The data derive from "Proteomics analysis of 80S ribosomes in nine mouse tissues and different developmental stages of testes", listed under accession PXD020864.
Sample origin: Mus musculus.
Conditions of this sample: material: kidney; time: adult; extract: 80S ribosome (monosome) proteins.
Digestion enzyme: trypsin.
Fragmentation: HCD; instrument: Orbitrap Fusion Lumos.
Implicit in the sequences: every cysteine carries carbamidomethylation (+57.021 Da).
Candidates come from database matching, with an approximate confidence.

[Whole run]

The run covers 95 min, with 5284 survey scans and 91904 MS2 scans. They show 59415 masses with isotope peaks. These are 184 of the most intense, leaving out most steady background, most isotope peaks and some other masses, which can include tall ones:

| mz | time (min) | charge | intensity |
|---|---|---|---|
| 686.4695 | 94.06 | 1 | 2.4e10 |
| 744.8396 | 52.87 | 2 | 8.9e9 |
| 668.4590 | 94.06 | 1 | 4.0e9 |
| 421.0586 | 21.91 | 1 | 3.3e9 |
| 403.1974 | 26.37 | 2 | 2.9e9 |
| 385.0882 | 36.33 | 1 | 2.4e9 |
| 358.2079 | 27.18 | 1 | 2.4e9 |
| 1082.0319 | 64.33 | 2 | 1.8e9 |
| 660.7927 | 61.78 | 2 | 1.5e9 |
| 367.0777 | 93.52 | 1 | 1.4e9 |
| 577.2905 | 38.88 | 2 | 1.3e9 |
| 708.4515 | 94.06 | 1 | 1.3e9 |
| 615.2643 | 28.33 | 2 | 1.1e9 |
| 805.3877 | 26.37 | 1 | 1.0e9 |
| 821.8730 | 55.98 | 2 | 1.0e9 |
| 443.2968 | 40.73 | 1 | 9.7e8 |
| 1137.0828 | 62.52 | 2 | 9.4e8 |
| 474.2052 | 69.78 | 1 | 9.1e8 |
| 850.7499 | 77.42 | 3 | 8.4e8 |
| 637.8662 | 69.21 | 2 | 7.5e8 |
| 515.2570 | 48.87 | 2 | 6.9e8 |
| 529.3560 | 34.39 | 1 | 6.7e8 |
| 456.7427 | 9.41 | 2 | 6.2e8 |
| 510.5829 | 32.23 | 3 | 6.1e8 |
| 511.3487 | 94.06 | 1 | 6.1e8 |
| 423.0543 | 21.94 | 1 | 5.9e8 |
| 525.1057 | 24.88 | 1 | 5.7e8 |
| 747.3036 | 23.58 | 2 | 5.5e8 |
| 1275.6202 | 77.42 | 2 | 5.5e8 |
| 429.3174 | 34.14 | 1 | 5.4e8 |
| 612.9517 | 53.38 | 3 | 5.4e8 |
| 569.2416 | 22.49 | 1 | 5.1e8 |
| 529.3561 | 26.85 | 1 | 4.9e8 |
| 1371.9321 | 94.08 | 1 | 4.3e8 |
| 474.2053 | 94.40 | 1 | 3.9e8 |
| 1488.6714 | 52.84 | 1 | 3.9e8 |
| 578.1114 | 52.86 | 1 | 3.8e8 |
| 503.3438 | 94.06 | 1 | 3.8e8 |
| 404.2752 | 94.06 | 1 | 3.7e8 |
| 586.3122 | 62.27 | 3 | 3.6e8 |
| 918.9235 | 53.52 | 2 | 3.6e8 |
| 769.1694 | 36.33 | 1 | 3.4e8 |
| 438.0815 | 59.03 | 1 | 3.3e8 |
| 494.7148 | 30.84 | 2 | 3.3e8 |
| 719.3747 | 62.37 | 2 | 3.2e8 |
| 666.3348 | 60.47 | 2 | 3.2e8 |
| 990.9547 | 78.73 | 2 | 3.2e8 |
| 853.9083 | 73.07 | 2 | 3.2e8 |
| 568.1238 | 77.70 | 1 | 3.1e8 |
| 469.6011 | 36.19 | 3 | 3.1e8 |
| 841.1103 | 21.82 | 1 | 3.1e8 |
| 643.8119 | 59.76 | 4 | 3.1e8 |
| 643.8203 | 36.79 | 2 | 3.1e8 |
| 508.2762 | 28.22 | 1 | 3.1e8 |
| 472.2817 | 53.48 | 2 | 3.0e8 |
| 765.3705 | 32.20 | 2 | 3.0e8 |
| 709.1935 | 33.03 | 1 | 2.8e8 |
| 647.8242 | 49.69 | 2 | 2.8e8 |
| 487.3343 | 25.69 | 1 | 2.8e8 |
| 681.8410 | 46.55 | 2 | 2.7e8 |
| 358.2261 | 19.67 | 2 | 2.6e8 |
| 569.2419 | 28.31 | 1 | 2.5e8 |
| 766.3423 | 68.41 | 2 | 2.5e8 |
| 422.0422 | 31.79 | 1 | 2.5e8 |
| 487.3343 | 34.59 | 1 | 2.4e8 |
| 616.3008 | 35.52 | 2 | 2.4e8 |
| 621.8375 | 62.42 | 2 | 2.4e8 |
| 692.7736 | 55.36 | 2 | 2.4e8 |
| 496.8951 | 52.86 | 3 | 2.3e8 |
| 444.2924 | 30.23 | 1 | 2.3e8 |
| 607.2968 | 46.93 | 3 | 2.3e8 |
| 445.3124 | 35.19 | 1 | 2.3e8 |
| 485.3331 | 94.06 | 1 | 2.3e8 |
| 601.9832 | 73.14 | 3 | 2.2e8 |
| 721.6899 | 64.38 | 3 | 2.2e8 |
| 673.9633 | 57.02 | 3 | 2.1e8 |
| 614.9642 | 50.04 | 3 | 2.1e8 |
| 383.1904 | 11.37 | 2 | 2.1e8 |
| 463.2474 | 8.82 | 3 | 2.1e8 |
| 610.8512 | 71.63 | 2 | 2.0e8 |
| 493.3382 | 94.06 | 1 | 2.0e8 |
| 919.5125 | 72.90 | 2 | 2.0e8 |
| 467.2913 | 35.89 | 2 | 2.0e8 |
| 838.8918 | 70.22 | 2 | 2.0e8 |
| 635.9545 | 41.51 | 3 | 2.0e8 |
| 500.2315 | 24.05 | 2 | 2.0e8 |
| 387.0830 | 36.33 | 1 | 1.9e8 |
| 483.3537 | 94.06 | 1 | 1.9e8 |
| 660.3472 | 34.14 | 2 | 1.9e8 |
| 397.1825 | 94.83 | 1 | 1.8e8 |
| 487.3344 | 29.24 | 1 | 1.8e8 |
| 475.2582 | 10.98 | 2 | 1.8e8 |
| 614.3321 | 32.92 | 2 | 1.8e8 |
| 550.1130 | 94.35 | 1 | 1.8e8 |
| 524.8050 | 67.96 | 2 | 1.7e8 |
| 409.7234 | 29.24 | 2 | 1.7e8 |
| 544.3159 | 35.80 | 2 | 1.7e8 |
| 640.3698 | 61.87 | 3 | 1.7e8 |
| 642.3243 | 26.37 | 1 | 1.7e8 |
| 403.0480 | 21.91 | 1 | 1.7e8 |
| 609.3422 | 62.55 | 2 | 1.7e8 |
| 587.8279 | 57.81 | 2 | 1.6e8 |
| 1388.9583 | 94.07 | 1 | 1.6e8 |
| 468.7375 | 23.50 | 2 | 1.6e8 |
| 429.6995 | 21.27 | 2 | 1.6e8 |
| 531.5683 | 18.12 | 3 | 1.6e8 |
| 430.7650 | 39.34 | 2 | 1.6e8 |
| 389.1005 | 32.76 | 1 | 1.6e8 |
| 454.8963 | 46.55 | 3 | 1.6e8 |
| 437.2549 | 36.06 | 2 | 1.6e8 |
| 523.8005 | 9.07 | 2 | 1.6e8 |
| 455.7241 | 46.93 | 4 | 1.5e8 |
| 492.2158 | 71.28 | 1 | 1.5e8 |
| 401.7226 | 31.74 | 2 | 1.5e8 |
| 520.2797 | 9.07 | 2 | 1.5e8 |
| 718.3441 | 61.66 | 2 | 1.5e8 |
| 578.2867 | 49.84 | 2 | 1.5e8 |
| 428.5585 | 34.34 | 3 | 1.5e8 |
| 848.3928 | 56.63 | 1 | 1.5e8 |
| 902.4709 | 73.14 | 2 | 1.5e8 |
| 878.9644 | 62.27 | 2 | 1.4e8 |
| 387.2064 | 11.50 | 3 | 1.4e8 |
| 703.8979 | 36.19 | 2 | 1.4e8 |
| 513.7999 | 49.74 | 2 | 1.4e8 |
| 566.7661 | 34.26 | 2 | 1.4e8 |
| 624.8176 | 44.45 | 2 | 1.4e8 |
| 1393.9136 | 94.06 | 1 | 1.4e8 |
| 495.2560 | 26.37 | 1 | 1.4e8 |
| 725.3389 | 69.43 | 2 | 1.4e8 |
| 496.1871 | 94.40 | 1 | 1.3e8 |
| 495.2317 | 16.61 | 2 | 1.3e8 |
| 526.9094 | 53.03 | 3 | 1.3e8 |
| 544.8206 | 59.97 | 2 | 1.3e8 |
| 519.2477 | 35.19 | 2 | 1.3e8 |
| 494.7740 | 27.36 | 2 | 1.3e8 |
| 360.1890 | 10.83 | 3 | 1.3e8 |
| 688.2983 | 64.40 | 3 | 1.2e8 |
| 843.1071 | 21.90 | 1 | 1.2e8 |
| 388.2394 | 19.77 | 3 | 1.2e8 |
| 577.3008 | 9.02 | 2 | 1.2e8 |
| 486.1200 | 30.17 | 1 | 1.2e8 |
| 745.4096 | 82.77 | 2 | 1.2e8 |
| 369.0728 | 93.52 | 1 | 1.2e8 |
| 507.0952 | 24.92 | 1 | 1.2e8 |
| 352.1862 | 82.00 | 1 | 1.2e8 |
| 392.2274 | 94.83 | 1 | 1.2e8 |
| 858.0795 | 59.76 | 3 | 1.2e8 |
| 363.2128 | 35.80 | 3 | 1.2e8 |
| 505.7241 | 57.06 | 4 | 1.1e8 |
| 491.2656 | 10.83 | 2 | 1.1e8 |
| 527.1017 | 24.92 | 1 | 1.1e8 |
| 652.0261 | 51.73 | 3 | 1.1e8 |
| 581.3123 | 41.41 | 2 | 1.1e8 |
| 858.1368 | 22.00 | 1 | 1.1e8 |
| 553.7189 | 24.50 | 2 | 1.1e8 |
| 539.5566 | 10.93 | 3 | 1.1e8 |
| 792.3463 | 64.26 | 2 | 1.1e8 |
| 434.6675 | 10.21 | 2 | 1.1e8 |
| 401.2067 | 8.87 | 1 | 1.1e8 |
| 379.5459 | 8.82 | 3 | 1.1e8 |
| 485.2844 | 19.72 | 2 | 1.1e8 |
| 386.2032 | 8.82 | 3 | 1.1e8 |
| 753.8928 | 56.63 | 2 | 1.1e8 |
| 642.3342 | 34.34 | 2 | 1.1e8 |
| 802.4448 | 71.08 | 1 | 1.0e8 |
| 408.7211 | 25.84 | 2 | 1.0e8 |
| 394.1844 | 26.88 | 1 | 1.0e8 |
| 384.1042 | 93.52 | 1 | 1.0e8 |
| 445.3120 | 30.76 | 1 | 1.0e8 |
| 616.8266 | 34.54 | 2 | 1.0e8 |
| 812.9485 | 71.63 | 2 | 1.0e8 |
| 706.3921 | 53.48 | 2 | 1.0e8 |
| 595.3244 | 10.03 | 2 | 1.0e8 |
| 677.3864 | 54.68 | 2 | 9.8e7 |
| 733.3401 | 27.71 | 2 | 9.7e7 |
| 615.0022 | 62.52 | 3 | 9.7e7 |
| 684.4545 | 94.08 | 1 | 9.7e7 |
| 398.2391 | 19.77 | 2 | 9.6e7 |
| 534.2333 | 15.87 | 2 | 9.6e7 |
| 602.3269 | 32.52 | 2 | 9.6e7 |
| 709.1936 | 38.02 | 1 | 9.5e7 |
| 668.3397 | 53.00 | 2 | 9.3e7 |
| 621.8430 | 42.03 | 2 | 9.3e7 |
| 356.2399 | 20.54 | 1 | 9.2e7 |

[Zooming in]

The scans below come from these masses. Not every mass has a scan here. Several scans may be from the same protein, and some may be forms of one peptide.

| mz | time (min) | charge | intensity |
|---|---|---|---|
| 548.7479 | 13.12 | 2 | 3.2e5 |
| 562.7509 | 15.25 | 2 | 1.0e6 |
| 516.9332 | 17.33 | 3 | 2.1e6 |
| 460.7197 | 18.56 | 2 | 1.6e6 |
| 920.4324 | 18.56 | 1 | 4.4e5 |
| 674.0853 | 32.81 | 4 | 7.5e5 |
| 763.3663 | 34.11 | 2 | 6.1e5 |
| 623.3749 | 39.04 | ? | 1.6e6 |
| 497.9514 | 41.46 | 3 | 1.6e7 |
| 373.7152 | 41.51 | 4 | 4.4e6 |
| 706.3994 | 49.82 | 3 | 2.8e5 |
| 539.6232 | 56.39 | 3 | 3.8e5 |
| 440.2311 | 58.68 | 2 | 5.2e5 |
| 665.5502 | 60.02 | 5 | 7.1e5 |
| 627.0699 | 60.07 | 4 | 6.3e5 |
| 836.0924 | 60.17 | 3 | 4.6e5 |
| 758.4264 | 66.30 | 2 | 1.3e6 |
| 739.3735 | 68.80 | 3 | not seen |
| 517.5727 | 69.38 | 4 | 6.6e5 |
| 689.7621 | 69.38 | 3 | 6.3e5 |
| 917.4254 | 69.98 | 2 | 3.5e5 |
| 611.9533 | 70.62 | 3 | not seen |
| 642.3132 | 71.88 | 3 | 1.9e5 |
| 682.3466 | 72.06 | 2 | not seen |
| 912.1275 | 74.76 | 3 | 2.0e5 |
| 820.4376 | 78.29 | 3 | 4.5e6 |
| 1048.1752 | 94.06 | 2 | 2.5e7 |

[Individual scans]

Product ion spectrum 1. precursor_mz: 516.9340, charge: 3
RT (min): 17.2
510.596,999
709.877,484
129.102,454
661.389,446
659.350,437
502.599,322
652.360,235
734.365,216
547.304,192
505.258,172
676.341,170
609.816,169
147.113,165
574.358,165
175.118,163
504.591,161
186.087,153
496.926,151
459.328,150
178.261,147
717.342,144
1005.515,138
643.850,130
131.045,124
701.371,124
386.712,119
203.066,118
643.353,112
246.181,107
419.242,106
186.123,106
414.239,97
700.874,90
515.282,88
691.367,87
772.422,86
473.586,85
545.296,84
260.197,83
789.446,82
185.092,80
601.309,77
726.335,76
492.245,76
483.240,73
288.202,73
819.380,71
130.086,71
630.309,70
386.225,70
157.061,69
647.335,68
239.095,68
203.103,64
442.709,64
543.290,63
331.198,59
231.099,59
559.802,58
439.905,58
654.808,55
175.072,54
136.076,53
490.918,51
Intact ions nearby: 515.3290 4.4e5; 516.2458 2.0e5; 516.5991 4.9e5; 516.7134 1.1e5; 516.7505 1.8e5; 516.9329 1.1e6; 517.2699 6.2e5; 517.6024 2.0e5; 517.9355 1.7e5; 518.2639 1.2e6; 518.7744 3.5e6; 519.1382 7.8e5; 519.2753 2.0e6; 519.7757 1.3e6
Candidates: {"[Carbamyl]-SDGKISEQSDAKLK": "fairly high"}
Protein: ATP synthase F(1) complex subunit alpha, mitochondrial (Atp5f1a, Q03265)
Fragment ions: 129.10 -> y1-H2O; 130.09 -> y1-NH3; 131.05 -> b1; 147.11 -> y1; 260.20 -> y2; 331.20 -> y6^2+; 386.23 -> y7-H2O^2+; 386.71 -> y7-NH3^2+; 459.33 -> y4; 473.59 -> y13^3+; 559.80 -> y10^2+; 574.36 -> y5; 643.35 -> y12-H2O^2+; 643.85 -> y12-NH3^2+; 652.36 -> y12^2+; 661.39 -> y6; 700.87 -> y13-H2O^2+; 701.37 -> y13-NH3^2+; 709.88 -> y13^2+; 772.42 -> y7-NH3; 789.45 -> y7; 1005.52 -> y9

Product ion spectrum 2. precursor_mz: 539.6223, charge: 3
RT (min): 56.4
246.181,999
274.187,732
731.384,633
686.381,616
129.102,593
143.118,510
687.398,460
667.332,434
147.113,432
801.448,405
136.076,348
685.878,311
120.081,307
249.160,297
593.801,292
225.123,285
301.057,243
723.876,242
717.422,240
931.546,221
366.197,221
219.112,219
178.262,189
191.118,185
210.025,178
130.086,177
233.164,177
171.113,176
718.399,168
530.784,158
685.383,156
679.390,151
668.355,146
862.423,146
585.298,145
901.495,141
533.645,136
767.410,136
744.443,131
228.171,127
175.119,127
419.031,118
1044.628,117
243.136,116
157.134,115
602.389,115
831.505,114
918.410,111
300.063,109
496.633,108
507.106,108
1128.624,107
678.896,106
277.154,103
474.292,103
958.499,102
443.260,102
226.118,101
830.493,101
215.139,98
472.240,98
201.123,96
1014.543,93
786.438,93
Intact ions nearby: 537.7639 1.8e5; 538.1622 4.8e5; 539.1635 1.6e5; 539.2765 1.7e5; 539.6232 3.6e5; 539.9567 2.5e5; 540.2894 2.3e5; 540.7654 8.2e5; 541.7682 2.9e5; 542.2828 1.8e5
Candidates: {"GIIFNNGPTWKDVR": "high"}
Protein: Cytochrome P450 2E1 (Cyp2e1, Q05421)
Fragment ions: 120.08 -> F immonium; 143.12 -> a2; 171.11 -> b2; 175.12 -> y1; 274.19 -> y2; 593.80 -> y10^2+; 667.33 -> y11^2+; 685.38 -> y5-H2O; 723.88 -> y12^2+; 901.50 -> y7; 958.50 -> y8

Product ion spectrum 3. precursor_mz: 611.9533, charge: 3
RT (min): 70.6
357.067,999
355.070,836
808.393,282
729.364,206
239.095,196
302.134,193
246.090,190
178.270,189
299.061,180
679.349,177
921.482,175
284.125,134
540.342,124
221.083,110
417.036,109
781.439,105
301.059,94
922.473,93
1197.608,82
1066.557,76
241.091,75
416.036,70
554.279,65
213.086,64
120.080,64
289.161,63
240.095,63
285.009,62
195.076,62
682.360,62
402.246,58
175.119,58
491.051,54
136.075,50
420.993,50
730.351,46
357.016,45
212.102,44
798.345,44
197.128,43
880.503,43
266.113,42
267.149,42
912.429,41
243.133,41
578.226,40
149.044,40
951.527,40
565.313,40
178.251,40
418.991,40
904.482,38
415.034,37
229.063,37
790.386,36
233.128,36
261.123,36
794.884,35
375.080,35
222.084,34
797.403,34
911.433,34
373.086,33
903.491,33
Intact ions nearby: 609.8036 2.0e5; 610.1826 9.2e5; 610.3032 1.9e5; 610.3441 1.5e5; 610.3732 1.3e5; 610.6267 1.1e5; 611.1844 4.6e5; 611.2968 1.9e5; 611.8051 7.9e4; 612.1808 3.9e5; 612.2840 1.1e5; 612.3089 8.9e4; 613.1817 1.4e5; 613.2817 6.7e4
Candidates: {"MNMPYMDAVVHEIQR": "fairly high"}
Protein: Cytochrome P450 2E1 (Cyp2e1, Q05421)
Fragment ions: 136.08 -> Y immonium; 175.12 -> y1; 229.06 -> b2-NH3; 246.09 -> b2; 682.36 -> y5; 729.36 -> y12^2+; 781.44 -> y6; 794.88 -> y13^2+; 880.50 -> y7; 951.53 -> y8; 1066.56 -> y9; 1197.61 -> y10

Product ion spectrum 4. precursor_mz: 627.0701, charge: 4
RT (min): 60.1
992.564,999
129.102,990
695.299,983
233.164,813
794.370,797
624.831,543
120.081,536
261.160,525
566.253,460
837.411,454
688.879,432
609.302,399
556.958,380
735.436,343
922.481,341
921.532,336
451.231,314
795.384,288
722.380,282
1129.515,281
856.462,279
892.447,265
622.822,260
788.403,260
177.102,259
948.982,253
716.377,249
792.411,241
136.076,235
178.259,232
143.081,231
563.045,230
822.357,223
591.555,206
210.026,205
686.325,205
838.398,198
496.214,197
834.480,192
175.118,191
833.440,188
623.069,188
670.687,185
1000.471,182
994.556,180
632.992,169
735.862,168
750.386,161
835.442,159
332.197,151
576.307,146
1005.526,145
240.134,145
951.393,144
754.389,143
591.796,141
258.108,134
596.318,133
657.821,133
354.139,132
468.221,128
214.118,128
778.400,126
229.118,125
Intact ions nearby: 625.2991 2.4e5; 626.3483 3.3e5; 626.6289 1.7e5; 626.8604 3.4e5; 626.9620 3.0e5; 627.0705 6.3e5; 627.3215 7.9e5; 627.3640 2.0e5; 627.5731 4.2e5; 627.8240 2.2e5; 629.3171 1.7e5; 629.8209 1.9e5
Candidates: {"AADTHLIDYEKGGVLKVEDFER": "high"}
Protein: Ectonucleoside triphosphate diphosphohydrolase 5 (Entpd5, Q9WUZ9)
Fragment ions: 120.08 -> F immonium; 136.08 -> Y immonium; 143.08 -> b2; 175.12 -> y1; 214.12 -> int. GGV; 229.12 -> int. ID; 258.11 -> b3; 354.14 -> int. DTH; 451.23 -> y3; 468.22 -> a5; 496.21 -> b5; 556.96 -> y14^3+; 566.25 -> y4; 591.56 -> y20^4+; 596.32 -> y10^2+; 609.30 -> b6; 622.82 -> p-NH3^4+; 623.07 -> p-NH3^4+ 13C; 624.83 -> y11^2+; 632.99 -> y16^3+; 657.82 -> b12^2+; 670.69 -> y17^3+; 686.33 -> b13^2+; 688.88 -> y12^2+; 695.30 -> y5; 716.38 -> y18^3+; 722.38 -> b7; 735.86 -> b14^2+; 788.40 -> y20^3+; 792.41 -> b15^2+; 794.37 -> y6; 837.41 -> b8; 856.46 -> b16^2+; 892.45 -> y15^2+; 948.98 -> y16^2+; 1000.47 -> b9; 1005.53 -> y17^2+; 1129.52 -> b10

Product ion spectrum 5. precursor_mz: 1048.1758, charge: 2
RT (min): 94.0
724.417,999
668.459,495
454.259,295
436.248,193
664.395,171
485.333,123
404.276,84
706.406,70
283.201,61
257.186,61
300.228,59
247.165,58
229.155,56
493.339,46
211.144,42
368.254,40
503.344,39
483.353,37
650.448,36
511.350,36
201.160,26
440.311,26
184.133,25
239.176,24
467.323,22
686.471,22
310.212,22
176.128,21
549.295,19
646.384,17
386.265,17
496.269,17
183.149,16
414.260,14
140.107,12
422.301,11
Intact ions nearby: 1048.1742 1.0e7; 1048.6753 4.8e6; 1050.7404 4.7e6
Candidates: unassigned

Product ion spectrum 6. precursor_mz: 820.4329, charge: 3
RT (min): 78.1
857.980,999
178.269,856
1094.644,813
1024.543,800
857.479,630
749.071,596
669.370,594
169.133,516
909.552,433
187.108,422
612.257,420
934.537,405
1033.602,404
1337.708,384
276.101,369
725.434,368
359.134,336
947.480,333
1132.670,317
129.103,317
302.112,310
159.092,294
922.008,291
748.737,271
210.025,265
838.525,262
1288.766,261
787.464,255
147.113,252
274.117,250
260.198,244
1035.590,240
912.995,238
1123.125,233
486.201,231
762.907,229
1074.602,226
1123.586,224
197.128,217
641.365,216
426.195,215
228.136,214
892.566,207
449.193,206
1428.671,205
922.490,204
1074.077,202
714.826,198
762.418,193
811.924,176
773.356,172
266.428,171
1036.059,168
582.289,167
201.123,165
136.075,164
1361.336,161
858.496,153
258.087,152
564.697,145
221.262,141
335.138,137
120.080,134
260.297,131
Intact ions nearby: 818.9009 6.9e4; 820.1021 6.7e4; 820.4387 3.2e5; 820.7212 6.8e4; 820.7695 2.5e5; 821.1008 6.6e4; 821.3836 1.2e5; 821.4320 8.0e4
Candidates: {"GMSLN[Deamidated]LEPDNVGVVVFGNDKLIK": "low", "GMSLNLEPDN[Deamidated]VGVVVFGNDKLIK": "very low"}
Too few site-determining ions to place the modification firmly.
Protein: ATP synthase F(1) complex subunit alpha, mitochondrial (Atp5f1a, Q03265)
Fragment ions (best match): 120.08 -> F immonium; 129.10 -> y1-H2O; 147.11 -> y1; 258.09 -> b3-H2O; 260.20 -> y2; 276.10 -> b3; 426.20 -> int. PDNV; 486.20 -> b5-H2O; 582.29 -> int. PDNVGV; 787.46 -> y7; 857.48 -> y16^2+; 857.98 -> y16^2+ 13C; 913.00 -> y17-H2O^2+; 922.01 -> y17^2+; 934.54 -> y8; 1033.60 -> y9; 1036.06 -> y19^2+; 1132.67 -> y10; 1288.77 -> y12

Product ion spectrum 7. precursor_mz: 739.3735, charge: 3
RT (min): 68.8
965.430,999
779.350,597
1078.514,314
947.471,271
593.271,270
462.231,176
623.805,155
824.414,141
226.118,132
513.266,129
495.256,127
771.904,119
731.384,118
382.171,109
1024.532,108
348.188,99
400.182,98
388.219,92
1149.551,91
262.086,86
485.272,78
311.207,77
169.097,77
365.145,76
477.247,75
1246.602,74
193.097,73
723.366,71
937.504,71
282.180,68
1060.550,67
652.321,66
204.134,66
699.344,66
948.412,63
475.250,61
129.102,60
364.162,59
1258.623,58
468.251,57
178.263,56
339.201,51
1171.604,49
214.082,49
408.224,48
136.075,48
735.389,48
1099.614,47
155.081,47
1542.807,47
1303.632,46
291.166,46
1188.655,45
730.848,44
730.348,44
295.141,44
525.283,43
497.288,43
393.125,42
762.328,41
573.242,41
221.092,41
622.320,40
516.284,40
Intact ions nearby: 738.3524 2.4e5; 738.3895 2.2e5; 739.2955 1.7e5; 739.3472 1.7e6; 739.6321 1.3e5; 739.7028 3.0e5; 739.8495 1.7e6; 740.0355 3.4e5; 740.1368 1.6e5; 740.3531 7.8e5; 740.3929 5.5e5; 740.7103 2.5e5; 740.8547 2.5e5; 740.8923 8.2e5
Candidates: {"TCMAPLPCSVYLIEHPSLK": "fairly high"}
Protein: Aspartoacylase (Aspa, Q8R3P0)
Fragment ions: 129.10 -> y1-H2O; 136.08 -> Y immonium; 262.09 -> b2; 393.13 -> b3; 723.37 -> y12^2+; 771.90 -> y13^2+; 1099.61 -> y9; 1542.81 -> y13
Likely interfering peptide: SSGPALWWMNGSGK (2+), giving 204.13 -> y2; 291.17 -> y3; 348.19 -> y4; 400.18 -> b5; 462.23 -> y5; 513.27 -> b6; 593.27 -> y6; 699.34 -> b7; 779.35 -> y7; 965.43 -> y8; 1078.51 -> y9; 1149.55 -> y10; 1246.60 -> y11; 1303.63 -> y12

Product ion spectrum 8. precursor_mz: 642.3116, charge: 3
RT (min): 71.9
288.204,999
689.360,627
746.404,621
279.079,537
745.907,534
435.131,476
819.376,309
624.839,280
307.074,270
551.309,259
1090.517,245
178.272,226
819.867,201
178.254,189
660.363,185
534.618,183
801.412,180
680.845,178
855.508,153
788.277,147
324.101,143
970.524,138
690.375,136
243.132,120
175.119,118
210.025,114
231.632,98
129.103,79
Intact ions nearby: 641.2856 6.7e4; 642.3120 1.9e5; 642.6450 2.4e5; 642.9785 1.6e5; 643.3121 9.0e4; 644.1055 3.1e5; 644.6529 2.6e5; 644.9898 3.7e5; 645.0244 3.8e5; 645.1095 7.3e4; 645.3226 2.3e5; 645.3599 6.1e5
Candidates: {"CYQ[Ammonia-loss]LEFGRDLEKDIR": "medium"}
Protein: Annexin A7 (Anxa7, Q07076), if the peptide is right
Fragment ions: 175.12 -> y1; 243.13 -> int. LE; 288.20 -> y2; 324.10 -> b2; 435.13 -> b3; 534.62 -> y13^3+; 551.31 -> y9^2+; 624.84 -> y10^2+; 660.36 -> y5; 680.85 -> y11-NH3^2+; 689.36 -> y11^2+; 745.91 -> y12^2+; 746.40 -> y12^2+ 13C; 801.41 -> y13^2+; 819.38 -> b13^2+

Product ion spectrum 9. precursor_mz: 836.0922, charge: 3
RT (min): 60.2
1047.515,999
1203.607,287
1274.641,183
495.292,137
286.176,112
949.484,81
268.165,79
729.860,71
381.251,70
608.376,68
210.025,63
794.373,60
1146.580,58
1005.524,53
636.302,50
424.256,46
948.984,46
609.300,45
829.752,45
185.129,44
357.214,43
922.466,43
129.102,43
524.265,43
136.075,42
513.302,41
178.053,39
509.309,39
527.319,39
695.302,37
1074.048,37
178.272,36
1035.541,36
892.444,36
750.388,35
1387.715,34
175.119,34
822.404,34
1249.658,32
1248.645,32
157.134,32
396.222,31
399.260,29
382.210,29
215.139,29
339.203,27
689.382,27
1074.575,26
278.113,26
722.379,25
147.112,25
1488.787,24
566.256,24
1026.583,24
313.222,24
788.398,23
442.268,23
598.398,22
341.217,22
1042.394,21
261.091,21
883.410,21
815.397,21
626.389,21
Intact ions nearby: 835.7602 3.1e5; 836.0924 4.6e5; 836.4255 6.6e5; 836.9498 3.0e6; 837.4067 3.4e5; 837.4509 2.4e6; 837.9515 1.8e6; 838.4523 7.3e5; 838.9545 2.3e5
Candidates: {"AADTHLIDYEKGGVLKVEDFER as its M+1 isotope": "high"}
Protein: Ectonucleoside triphosphate diphosphohydrolase 5 (Entpd5, Q9WUZ9)
Fragment ions: 136.08 -> Y immonium; 175.12 -> y1; 566.26 -> y4; 609.30 -> b6; 695.30 -> y5; 722.38 -> b7; 788.40 -> y20^3+; 794.37 -> y6; 829.75 -> p-H2O^3+; 892.44 -> y15^2+; 922.47 -> y7; 948.98 -> y16^2+; 949.48 -> y16^2+ 13C; 1005.52 -> y17^2+; 1035.54 -> y8; 1074.05 -> y18^2+; 1248.65 -> y11; 1249.66 -> y11 13C; 1488.79 -> y13-NH3

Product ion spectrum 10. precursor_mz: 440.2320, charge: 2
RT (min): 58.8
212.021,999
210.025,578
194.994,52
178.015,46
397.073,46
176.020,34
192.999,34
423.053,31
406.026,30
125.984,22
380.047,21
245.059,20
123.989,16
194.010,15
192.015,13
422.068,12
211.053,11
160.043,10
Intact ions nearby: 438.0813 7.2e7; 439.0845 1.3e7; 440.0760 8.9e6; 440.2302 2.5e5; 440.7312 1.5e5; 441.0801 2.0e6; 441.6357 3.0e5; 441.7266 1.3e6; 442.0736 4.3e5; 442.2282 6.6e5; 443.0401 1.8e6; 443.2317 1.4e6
Candidates: {"FAANTDLK": "low"}
Protein: ADP-dependent glucokinase (Adpgk, Q8VDL4), if the peptide is right
Fragment ions: no ion series assigned

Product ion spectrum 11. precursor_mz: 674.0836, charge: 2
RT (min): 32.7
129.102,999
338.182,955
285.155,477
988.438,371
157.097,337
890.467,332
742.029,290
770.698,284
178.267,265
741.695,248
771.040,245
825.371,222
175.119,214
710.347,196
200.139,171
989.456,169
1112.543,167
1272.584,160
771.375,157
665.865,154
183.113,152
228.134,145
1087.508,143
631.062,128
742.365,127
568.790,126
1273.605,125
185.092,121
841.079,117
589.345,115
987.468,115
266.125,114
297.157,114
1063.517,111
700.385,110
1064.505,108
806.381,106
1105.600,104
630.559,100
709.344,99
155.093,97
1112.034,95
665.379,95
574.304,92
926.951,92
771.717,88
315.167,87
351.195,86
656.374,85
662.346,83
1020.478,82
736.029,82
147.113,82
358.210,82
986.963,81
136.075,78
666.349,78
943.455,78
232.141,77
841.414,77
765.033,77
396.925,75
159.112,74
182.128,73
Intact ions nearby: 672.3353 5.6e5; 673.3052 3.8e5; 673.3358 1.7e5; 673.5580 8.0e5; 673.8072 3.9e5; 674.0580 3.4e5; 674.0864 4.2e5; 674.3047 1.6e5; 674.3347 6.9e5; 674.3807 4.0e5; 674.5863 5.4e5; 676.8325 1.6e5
Candidates: unassigned

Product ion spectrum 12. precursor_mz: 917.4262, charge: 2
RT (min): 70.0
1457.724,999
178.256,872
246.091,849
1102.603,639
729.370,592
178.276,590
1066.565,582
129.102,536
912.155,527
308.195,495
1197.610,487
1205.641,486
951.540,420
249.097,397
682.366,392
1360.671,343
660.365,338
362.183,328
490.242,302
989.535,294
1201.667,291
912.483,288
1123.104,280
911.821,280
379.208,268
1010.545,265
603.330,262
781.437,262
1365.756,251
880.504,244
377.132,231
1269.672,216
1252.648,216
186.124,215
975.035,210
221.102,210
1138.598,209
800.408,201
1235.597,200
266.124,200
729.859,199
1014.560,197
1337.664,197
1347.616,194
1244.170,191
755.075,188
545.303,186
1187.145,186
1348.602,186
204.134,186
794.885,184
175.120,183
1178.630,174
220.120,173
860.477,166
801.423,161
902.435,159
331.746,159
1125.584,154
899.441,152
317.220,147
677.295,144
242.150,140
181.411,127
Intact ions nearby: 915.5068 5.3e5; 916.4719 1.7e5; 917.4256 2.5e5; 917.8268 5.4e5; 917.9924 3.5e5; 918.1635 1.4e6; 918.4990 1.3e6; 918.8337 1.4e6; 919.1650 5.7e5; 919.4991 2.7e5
The same neutral mass as scan 3, in a different charge state. The peaks in common include that scan's y5, y6, y7, y8, y9, y10, y12^2+ and y13^2+.
Candidates: {"MNMPYMDAVVHEIQR": "high"}
Protein: Cytochrome P450 2E1 (Cyp2e1, Q05421)
Fragment ions: 175.12 -> y1; 246.09 -> b2; 377.13 -> b3; 545.30 -> y4; 677.30 -> int. PYMDAV; 682.37 -> y5; 729.37 -> y12^2+; 781.44 -> y6; 794.89 -> y13^2+; 880.50 -> y7; 951.54 -> y8; 1066.57 -> y9; 1197.61 -> y10; 1360.67 -> y11; 1457.72 -> y12

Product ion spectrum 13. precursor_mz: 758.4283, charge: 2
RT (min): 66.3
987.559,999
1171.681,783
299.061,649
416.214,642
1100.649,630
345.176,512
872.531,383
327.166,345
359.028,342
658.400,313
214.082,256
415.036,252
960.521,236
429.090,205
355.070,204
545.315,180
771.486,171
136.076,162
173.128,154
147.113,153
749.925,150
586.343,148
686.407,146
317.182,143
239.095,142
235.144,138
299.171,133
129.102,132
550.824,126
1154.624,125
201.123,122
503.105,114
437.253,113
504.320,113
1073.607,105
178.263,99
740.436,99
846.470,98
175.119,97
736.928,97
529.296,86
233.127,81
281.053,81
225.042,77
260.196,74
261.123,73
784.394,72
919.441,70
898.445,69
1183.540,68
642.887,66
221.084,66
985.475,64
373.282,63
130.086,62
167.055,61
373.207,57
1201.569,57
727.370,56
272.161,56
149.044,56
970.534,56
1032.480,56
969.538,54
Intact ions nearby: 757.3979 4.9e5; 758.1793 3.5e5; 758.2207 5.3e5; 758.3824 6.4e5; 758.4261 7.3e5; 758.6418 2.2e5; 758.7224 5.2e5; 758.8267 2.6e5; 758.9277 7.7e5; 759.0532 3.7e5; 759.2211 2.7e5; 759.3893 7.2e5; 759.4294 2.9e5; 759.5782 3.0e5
Candidates: {"[Carbamyl]-TSIAIDTIINQKR": "fairly high"}
Protein: ATP synthase F(1) complex subunit alpha, mitochondrial (Atp5f1a, Q03265)
Fragment ions: 173.13 -> int. SI-CO; 175.12 -> y1; 201.12 -> int. SI; 214.08 -> b2-H2O; 272.16 -> int. SIA; 317.18 -> a3; 327.17 -> b3-H2O; 345.18 -> b3; 416.21 -> b4; 529.30 -> b5; 545.32 -> y4; 550.82 -> y9^2+; 586.34 -> y10^2+; 642.89 -> y11^2+; 658.40 -> y5; 686.41 -> y12^2+; 771.49 -> y6; 872.53 -> y7; 970.53 -> y8-NH3; 987.56 -> y8; 1100.65 -> y9; 1171.68 -> y10

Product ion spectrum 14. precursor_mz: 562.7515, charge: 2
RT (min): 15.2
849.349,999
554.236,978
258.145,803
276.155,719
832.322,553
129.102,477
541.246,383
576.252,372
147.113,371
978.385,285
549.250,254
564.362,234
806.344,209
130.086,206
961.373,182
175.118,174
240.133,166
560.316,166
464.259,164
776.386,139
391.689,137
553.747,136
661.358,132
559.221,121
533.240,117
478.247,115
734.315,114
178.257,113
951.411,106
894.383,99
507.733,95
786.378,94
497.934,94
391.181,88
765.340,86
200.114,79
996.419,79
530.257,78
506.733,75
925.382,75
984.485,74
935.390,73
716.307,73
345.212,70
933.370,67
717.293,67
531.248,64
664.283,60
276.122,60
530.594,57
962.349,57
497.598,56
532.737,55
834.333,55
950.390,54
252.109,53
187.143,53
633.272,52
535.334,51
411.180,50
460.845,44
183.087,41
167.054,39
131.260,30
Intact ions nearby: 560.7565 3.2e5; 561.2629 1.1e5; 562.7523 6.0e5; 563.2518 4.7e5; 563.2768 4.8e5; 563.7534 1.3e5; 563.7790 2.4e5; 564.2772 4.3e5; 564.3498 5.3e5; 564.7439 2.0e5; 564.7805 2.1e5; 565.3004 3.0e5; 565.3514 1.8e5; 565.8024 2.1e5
Candidates: {"[Carbamyl]-RFNDGTDEK": "fairly high"}
Protein: ATP synthase F(1) complex subunit alpha, mitochondrial (Atp5f1a, Q03265)
Fragment ions: 129.10 -> y1-H2O; 130.09 -> y1-NH3; 147.11 -> y1; 200.11 -> b1; 258.15 -> y2-H2O; 276.16 -> y2; 391.18 -> y3; 549.25 -> y5; 553.75 -> p-H2O^2+; 554.24 -> p-NH3^2+; 559.22 -> b4-NH3; 576.25 -> b4; 633.27 -> b5; 664.28 -> y6; 716.31 -> b6-H2O; 717.29 -> b6-NH3; 734.32 -> b6; 832.32 -> b7-NH3; 849.35 -> b7; 925.38 -> y8; 950.39 -> a8; 978.39 -> b8

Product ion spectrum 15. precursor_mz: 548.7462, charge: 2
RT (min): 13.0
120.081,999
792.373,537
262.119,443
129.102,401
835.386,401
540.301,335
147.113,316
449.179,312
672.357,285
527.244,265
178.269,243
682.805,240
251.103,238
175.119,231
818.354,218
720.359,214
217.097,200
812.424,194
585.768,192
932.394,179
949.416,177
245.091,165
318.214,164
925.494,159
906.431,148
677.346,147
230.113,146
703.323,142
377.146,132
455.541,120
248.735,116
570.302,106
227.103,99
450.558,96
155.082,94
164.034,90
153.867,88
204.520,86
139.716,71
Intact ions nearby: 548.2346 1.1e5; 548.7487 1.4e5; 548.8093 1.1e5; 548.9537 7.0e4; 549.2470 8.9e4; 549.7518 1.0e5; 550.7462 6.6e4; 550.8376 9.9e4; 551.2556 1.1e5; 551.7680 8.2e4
Candidates: {"FNDGTDEK[Carbamyl]K": "fairly high"}
Protein: ATP synthase F(1) complex subunit alpha, mitochondrial (Atp5f1a, Q03265)
Fragment ions: 120.08 -> F immonium; 129.10 -> y1-H2O; 147.11 -> y1; 245.09 -> b2-NH3; 262.12 -> b2; 318.21 -> y2; 377.15 -> b3; 703.32 -> y6-NH3; 720.36 -> y6; 818.35 -> y7-NH3; 835.39 -> y7; 932.39 -> y8-NH3; 949.42 -> y8

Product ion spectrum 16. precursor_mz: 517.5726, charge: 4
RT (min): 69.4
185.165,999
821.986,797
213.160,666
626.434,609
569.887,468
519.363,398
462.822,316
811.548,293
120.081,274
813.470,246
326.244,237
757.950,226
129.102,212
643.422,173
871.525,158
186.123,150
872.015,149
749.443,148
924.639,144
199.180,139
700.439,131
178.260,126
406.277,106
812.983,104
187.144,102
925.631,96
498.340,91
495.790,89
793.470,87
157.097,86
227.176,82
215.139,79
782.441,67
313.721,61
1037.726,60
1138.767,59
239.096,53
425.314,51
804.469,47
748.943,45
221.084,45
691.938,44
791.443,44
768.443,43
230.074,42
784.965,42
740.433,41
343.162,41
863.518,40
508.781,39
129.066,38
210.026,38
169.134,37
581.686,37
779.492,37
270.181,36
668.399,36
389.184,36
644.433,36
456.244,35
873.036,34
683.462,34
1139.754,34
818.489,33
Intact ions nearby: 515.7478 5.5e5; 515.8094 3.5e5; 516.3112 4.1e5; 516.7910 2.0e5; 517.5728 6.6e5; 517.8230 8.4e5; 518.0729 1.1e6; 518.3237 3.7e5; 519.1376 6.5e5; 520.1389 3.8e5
Candidates: {"VLLVGADNFTLLGKPLLRK": "high"}
Protein: Large ribosomal subunit protein bL21m (Mrpl21, Q9D1N9)
Fragment ions: 120.08 -> F immonium; 129.07 -> int. GA; 129.10 -> y1-H2O; 157.10 -> int. VG; 185.17 -> a2; 186.12 -> int. GK; 187.14 -> int. TL-CO; 199.18 -> int. LL-CO; 213.16 -> b2; 215.14 -> int. TL; 227.18 -> int. LL; 270.18 -> int. LVG; 313.72 -> y5^2+; 326.24 -> b3; 343.16 -> int. VGAD; 406.28 -> y7^2+; 425.31 -> b4; 462.82 -> y8^2+; 519.36 -> y9^2+; 569.89 -> y10^2+; 626.43 -> y5; 643.42 -> y11^2+; 668.40 -> b7; 700.44 -> y12^2+; 749.44 -> y13-NH3^2+; 757.95 -> y13^2+; 782.44 -> b8; 784.97 -> y14-NH3^2+; 793.47 -> y14^2+; 811.55 -> y7; 812.98 -> y15-H2O^2+; 813.47 -> y15-NH3^2+; 821.99 -> y15^2+; 871.53 -> y16^2+; 924.64 -> y8; 1037.73 -> y9; 1138.77 -> y10

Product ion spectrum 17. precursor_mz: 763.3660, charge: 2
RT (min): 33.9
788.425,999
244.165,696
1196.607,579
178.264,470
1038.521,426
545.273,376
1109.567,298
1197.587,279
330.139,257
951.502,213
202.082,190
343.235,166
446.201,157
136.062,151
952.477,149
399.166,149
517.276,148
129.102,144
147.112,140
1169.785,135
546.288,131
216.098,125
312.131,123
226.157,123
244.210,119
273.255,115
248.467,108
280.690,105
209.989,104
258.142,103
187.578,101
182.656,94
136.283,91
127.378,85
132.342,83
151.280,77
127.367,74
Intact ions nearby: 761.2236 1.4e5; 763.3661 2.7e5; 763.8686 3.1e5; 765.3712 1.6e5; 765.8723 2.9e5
Candidates: {"NSQSASYPQGYVPK": "high"}
Protein: Large ribosomal subunit protein bL21m (Mrpl21, Q9D1N9)
Fragment ions: 129.10 -> y1-H2O; 147.11 -> y1; 202.08 -> b2; 216.10 -> int. SQ; 226.16 -> y2-H2O; 244.17 -> y2; 312.13 -> b3-H2O; 330.14 -> b3; 343.24 -> y3; 399.17 -> b4-H2O; 446.20 -> int. YPQG; 545.27 -> int. PQGYV; 546.29 -> y5-NH3; 788.43 -> y7; 951.50 -> y8; 1038.52 -> y9; 1109.57 -> y10; 1196.61 -> y11

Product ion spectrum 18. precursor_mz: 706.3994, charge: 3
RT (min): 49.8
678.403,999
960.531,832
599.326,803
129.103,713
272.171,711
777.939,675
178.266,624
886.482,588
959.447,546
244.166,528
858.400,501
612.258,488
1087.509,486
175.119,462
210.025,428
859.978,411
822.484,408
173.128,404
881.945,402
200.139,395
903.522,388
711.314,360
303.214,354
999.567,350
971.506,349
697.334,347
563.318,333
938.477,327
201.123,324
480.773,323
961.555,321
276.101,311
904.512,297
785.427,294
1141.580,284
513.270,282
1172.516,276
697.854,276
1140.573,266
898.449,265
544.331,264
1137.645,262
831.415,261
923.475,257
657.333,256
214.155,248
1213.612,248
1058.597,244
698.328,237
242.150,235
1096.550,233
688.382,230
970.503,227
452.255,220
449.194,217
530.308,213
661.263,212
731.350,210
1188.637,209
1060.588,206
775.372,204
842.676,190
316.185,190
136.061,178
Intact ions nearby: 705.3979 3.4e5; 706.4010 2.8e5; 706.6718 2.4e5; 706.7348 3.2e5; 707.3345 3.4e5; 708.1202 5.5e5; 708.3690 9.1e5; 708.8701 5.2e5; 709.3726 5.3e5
Candidates: {"SIAKYPVGIEVGPQPHGVLR": "fairly high"}
Protein: Aspartoacylase (Aspa, Q8R3P0)
Fragment ions: 173.13 -> a2; 175.12 -> y1; 201.12 -> b2; 244.17 -> a3; 452.26 -> y8^2+; 480.77 -> y9^2+; 530.31 -> y10^2+; 563.32 -> b5; 599.33 -> b12-NH3^2+; 678.40 -> y6; 777.94 -> y15^2+; 886.48 -> y8-NH3; 903.52 -> y8; 960.53 -> y9; 1058.60 -> b10; 1188.64 -> y11

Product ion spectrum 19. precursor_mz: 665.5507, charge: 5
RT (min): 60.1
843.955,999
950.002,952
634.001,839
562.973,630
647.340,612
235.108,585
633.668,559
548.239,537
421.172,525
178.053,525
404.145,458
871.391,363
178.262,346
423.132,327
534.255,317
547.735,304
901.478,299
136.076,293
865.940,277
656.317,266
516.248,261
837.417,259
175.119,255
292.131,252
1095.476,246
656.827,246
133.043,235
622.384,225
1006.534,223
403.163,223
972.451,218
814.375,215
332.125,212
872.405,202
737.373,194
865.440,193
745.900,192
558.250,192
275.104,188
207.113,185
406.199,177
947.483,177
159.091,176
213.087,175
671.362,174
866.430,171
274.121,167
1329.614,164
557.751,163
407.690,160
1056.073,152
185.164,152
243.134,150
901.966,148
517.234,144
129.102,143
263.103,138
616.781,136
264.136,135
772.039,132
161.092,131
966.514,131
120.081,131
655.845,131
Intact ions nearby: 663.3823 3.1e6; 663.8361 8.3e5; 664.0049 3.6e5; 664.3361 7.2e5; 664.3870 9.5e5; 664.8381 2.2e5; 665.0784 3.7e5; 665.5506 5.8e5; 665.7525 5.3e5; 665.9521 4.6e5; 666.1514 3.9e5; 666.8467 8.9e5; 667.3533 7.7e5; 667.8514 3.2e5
Candidates: {"TSLSSPPWQEVVLPDPVEETRHHAEVVKR as its M+1 isotope": "fairly high"}
Protein: Large ribosomal subunit protein bL21m (Mrpl21, Q9D1N9)
Fragment ions: 159.09 -> W immonium; 161.09 -> a2; 175.12 -> y1; 562.97 -> y14^3+; 633.67 -> y16^3+; 634.00 -> y16^3+ 13C; 671.36 -> y17^3+; 737.37 -> y12-NH3^2+; 745.90 -> y12^2+; 843.96 -> y14^2+; 901.48 -> y15^2+; 950.00 -> y16^2+; 1006.53 -> y17^2+; 1056.07 -> y18^2+

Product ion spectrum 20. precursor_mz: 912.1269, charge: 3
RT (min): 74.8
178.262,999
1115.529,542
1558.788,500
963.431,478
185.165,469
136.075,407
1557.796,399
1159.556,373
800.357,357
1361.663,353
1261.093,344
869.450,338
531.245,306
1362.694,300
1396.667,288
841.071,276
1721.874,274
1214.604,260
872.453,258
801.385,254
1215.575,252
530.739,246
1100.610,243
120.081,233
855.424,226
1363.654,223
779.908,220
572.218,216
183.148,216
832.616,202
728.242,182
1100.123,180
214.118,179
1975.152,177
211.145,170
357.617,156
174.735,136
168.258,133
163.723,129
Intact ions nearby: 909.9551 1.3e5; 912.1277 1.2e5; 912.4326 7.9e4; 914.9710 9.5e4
Candidates: {"VIPLGGDCTVYPVFVNEAAYYEKK as its M+2 isotope": "low"}
Protein: Aspartoacylase (Aspa, Q8R3P0), if the peptide is right
Fragment ions: 120.08 -> F immonium; 136.08 -> Y immonium; 185.17 -> a2; 855.42 -> y7-NH3; 872.45 -> y7; 1115.53 -> y9; 1214.60 -> y10; 1361.66 -> y11; 1557.80 -> y13; 1558.79 -> y13 13C

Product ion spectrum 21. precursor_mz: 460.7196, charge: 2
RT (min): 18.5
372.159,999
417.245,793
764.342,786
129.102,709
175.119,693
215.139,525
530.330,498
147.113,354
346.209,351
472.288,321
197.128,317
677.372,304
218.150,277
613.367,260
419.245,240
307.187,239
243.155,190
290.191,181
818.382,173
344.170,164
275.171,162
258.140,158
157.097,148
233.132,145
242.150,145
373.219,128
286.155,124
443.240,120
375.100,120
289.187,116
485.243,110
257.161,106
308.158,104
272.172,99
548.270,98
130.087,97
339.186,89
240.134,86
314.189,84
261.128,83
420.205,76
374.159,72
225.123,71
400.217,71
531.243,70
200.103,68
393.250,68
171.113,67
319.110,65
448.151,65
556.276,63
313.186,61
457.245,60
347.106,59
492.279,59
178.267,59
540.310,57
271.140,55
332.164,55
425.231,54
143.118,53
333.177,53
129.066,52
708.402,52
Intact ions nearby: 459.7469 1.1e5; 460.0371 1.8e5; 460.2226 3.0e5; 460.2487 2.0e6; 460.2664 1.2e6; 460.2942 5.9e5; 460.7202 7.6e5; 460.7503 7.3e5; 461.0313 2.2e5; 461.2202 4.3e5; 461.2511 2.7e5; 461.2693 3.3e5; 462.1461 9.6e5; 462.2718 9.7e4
Candidates: {"[Carbamyl]-ISEQSDAK": "fairly high"}
Protein: ATP synthase F(1) complex subunit alpha, mitochondrial (Atp5f1a, Q03265)
Fragment ions: 129.10 -> a1; 130.09 -> y1-NH3; 147.11 -> y1; 157.10 -> b1; 218.15 -> y2; 333.18 -> y3; 374.16 -> y7-NH3^2+; 420.21 -> y4; 531.24 -> y5-NH3; 548.27 -> y5; 764.34 -> y7

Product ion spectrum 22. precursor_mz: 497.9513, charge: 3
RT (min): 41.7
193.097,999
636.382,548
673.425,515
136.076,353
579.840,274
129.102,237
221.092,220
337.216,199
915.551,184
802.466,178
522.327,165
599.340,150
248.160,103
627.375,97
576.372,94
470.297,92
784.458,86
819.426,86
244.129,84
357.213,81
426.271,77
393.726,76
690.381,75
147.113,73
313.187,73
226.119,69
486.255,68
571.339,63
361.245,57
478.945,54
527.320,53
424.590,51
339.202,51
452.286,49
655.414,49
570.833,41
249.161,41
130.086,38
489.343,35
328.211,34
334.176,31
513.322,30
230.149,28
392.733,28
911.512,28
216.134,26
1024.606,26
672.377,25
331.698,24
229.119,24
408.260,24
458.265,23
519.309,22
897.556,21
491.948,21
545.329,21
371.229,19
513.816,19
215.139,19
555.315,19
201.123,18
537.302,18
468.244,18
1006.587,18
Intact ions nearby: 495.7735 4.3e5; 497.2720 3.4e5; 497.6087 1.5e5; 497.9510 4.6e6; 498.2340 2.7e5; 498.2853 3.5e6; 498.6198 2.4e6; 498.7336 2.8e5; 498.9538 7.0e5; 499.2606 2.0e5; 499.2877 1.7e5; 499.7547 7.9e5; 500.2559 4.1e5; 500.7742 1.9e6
Candidates: {"GYLDKLEPSKITK": "high"}
Protein: ATP synthase F(1) complex subunit alpha, mitochondrial (Atp5f1a, Q03265)
Fragment ions: 129.10 -> y1-H2O; 130.09 -> y1-NH3; 136.08 -> Y immonium; 147.11 -> y1; 193.10 -> a2; 201.12 -> int. LD-CO; 215.14 -> int. IT; 216.13 -> int. SK; 221.09 -> b2; 229.12 -> int. LD; 230.15 -> y2-H2O; 244.13 -> int. DK; 248.16 -> y2; 313.19 -> int. PSK; 328.21 -> y6-H2O^2+; 334.18 -> b3; 337.22 -> y6^2+; 357.21 -> int. LDK; 361.25 -> y3; 371.23 -> int. KLE; 392.73 -> y7-H2O^2+; 424.59 -> y11^3+; 426.27 -> int. PSKI; 470.30 -> int. LDKL; 478.95 -> y12^3+; 486.26 -> int. DKLE; 489.34 -> y4; 491.95 -> p-H2O^3+; 513.32 -> y9-H2O^2+; 513.82 -> y9-NH3^2+; 522.33 -> y9^2+; 527.32 -> int. PSKIT; 570.83 -> y10-H2O^2+; 576.37 -> y5; 579.84 -> y10^2+; 627.38 -> y11-H2O^2+; 636.38 -> y11^2+; 655.41 -> y6-H2O; 672.38 -> b6-H2O; 673.43 -> y6; 690.38 -> b6; 784.46 -> y7-H2O; 802.47 -> y7; 819.43 -> b7; 915.55 -> y8

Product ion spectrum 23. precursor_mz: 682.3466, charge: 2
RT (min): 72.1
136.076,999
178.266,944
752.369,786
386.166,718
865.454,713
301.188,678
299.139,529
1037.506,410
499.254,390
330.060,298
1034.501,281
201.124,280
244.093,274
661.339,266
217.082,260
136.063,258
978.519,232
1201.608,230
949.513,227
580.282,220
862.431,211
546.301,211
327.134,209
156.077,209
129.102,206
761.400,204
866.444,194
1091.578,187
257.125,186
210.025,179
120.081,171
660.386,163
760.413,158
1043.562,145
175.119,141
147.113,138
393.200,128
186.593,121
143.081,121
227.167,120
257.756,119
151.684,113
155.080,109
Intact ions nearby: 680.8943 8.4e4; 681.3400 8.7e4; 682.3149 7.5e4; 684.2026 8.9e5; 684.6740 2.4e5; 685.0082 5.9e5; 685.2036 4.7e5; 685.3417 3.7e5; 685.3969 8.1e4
Candidates: {"[Carbamyl]-VNELIATGQYGR": "fairly high"}
Protein: Large ribosomal subunit protein bL21m (Mrpl21, Q9D1N9)
Fragment ions: 136.08 -> Y immonium; 143.08 -> b1; 175.12 -> y1; 257.13 -> b2; 386.17 -> b3; 499.25 -> b4; 580.28 -> y5; 752.37 -> y7; 865.45 -> y8

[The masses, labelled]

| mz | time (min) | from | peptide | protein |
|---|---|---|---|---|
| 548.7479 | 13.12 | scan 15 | FNDGTDEK[Carbamyl]K | Atp5f1a |
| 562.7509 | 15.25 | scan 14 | [Carbamyl]-RFNDGTDEK | Atp5f1a |
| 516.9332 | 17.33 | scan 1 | [Carbamyl]-SDGKISEQSDAKLK | Atp5f1a |
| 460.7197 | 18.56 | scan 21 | [Carbamyl]-ISEQSDAK | Atp5f1a |
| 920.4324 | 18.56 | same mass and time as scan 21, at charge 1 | [Carbamyl]-ISEQSDAK | Atp5f1a |
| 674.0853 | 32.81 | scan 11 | no label | - |
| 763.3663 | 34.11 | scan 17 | NSQSASYPQGYVPK | Mrpl21 |
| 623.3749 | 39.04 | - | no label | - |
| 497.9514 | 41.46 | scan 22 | GYLDKLEPSKITK | Atp5f1a |
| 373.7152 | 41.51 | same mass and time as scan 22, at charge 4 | GYLDKLEPSKITK | Atp5f1a |
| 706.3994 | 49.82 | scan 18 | SIAKYPVGIEVGPQPHGVLR | Aspa |
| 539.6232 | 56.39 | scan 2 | GIIFNNGPTWKDVR | Cyp2e1 |
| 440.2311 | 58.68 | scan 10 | FAANTDLK (only a guess) | Adpgk, if the peptide is right |
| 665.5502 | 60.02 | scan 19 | TSLSSPPWQEVVLPDPVEETRHHAEVVKR as its M+1 isotope | Mrpl21 |
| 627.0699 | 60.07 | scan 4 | AADTHLIDYEKGGVLKVEDFER | Entpd5 |
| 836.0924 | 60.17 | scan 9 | AADTHLIDYEKGGVLKVEDFER as its M+1 isotope | Entpd5 |
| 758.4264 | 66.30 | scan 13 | [Carbamyl]-TSIAIDTIINQKR | Atp5f1a |
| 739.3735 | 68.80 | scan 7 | TCMAPLPCSVYLIEHPSLK | Aspa |
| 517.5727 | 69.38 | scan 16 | VLLVGADNFTLLGKPLLRK | Mrpl21 |
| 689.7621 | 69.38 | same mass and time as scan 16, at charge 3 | VLLVGADNFTLLGKPLLRK | Mrpl21 |
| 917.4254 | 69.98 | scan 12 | MNMPYMDAVVHEIQR | Cyp2e1 |
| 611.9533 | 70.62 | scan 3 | MNMPYMDAVVHEIQR | Cyp2e1 |
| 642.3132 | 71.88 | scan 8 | CYQ[Ammonia-loss]LEFGRDLEKDIR (uncertain) | Anxa7, if the peptide is right |
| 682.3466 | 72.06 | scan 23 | [Carbamyl]-VNELIATGQYGR | Mrpl21 |
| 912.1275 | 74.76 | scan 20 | VIPLGGDCTVYPVFVNEAAYYEKK as its M+2 isotope (uncertain) | Aspa, if the peptide is right |
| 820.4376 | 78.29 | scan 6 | GMSLN[Deamidated]LEPDNVGVVVFGNDKLIK (site uncertain) | Atp5f1a |
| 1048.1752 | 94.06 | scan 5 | no label | - |

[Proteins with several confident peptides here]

- Scans 1, 6, 13, 14, 15, 21 and 22: 7 peptides of ATP synthase F(1) complex subunit alpha, mitochondrial (Atp5f1a, Q03265). These scans cover residues 104-126, 219-240, 494-506 and 528-541 of its 553 residues.
- Scans 2, 3 and 12: 2 peptides of Cytochrome P450 2E1 (Cyp2e1, Q05421). These scans cover residues 113-126 and 345-359 of its 493 residues.
- Scans 7 and 18: 2 peptides of Aspartoacylase (Aspa, Q8R3P0). These scans cover residues 144-162 and 168-187 of its 312 residues. Scan 20 may belong here too.
- Scans 16, 17, 19 and 23: 4 peptides of Large ribosomal subunit protein bL21m (Mrpl21, Q9D1N9). These scans cover residues 44-98 and 137-155 of its 209 residues.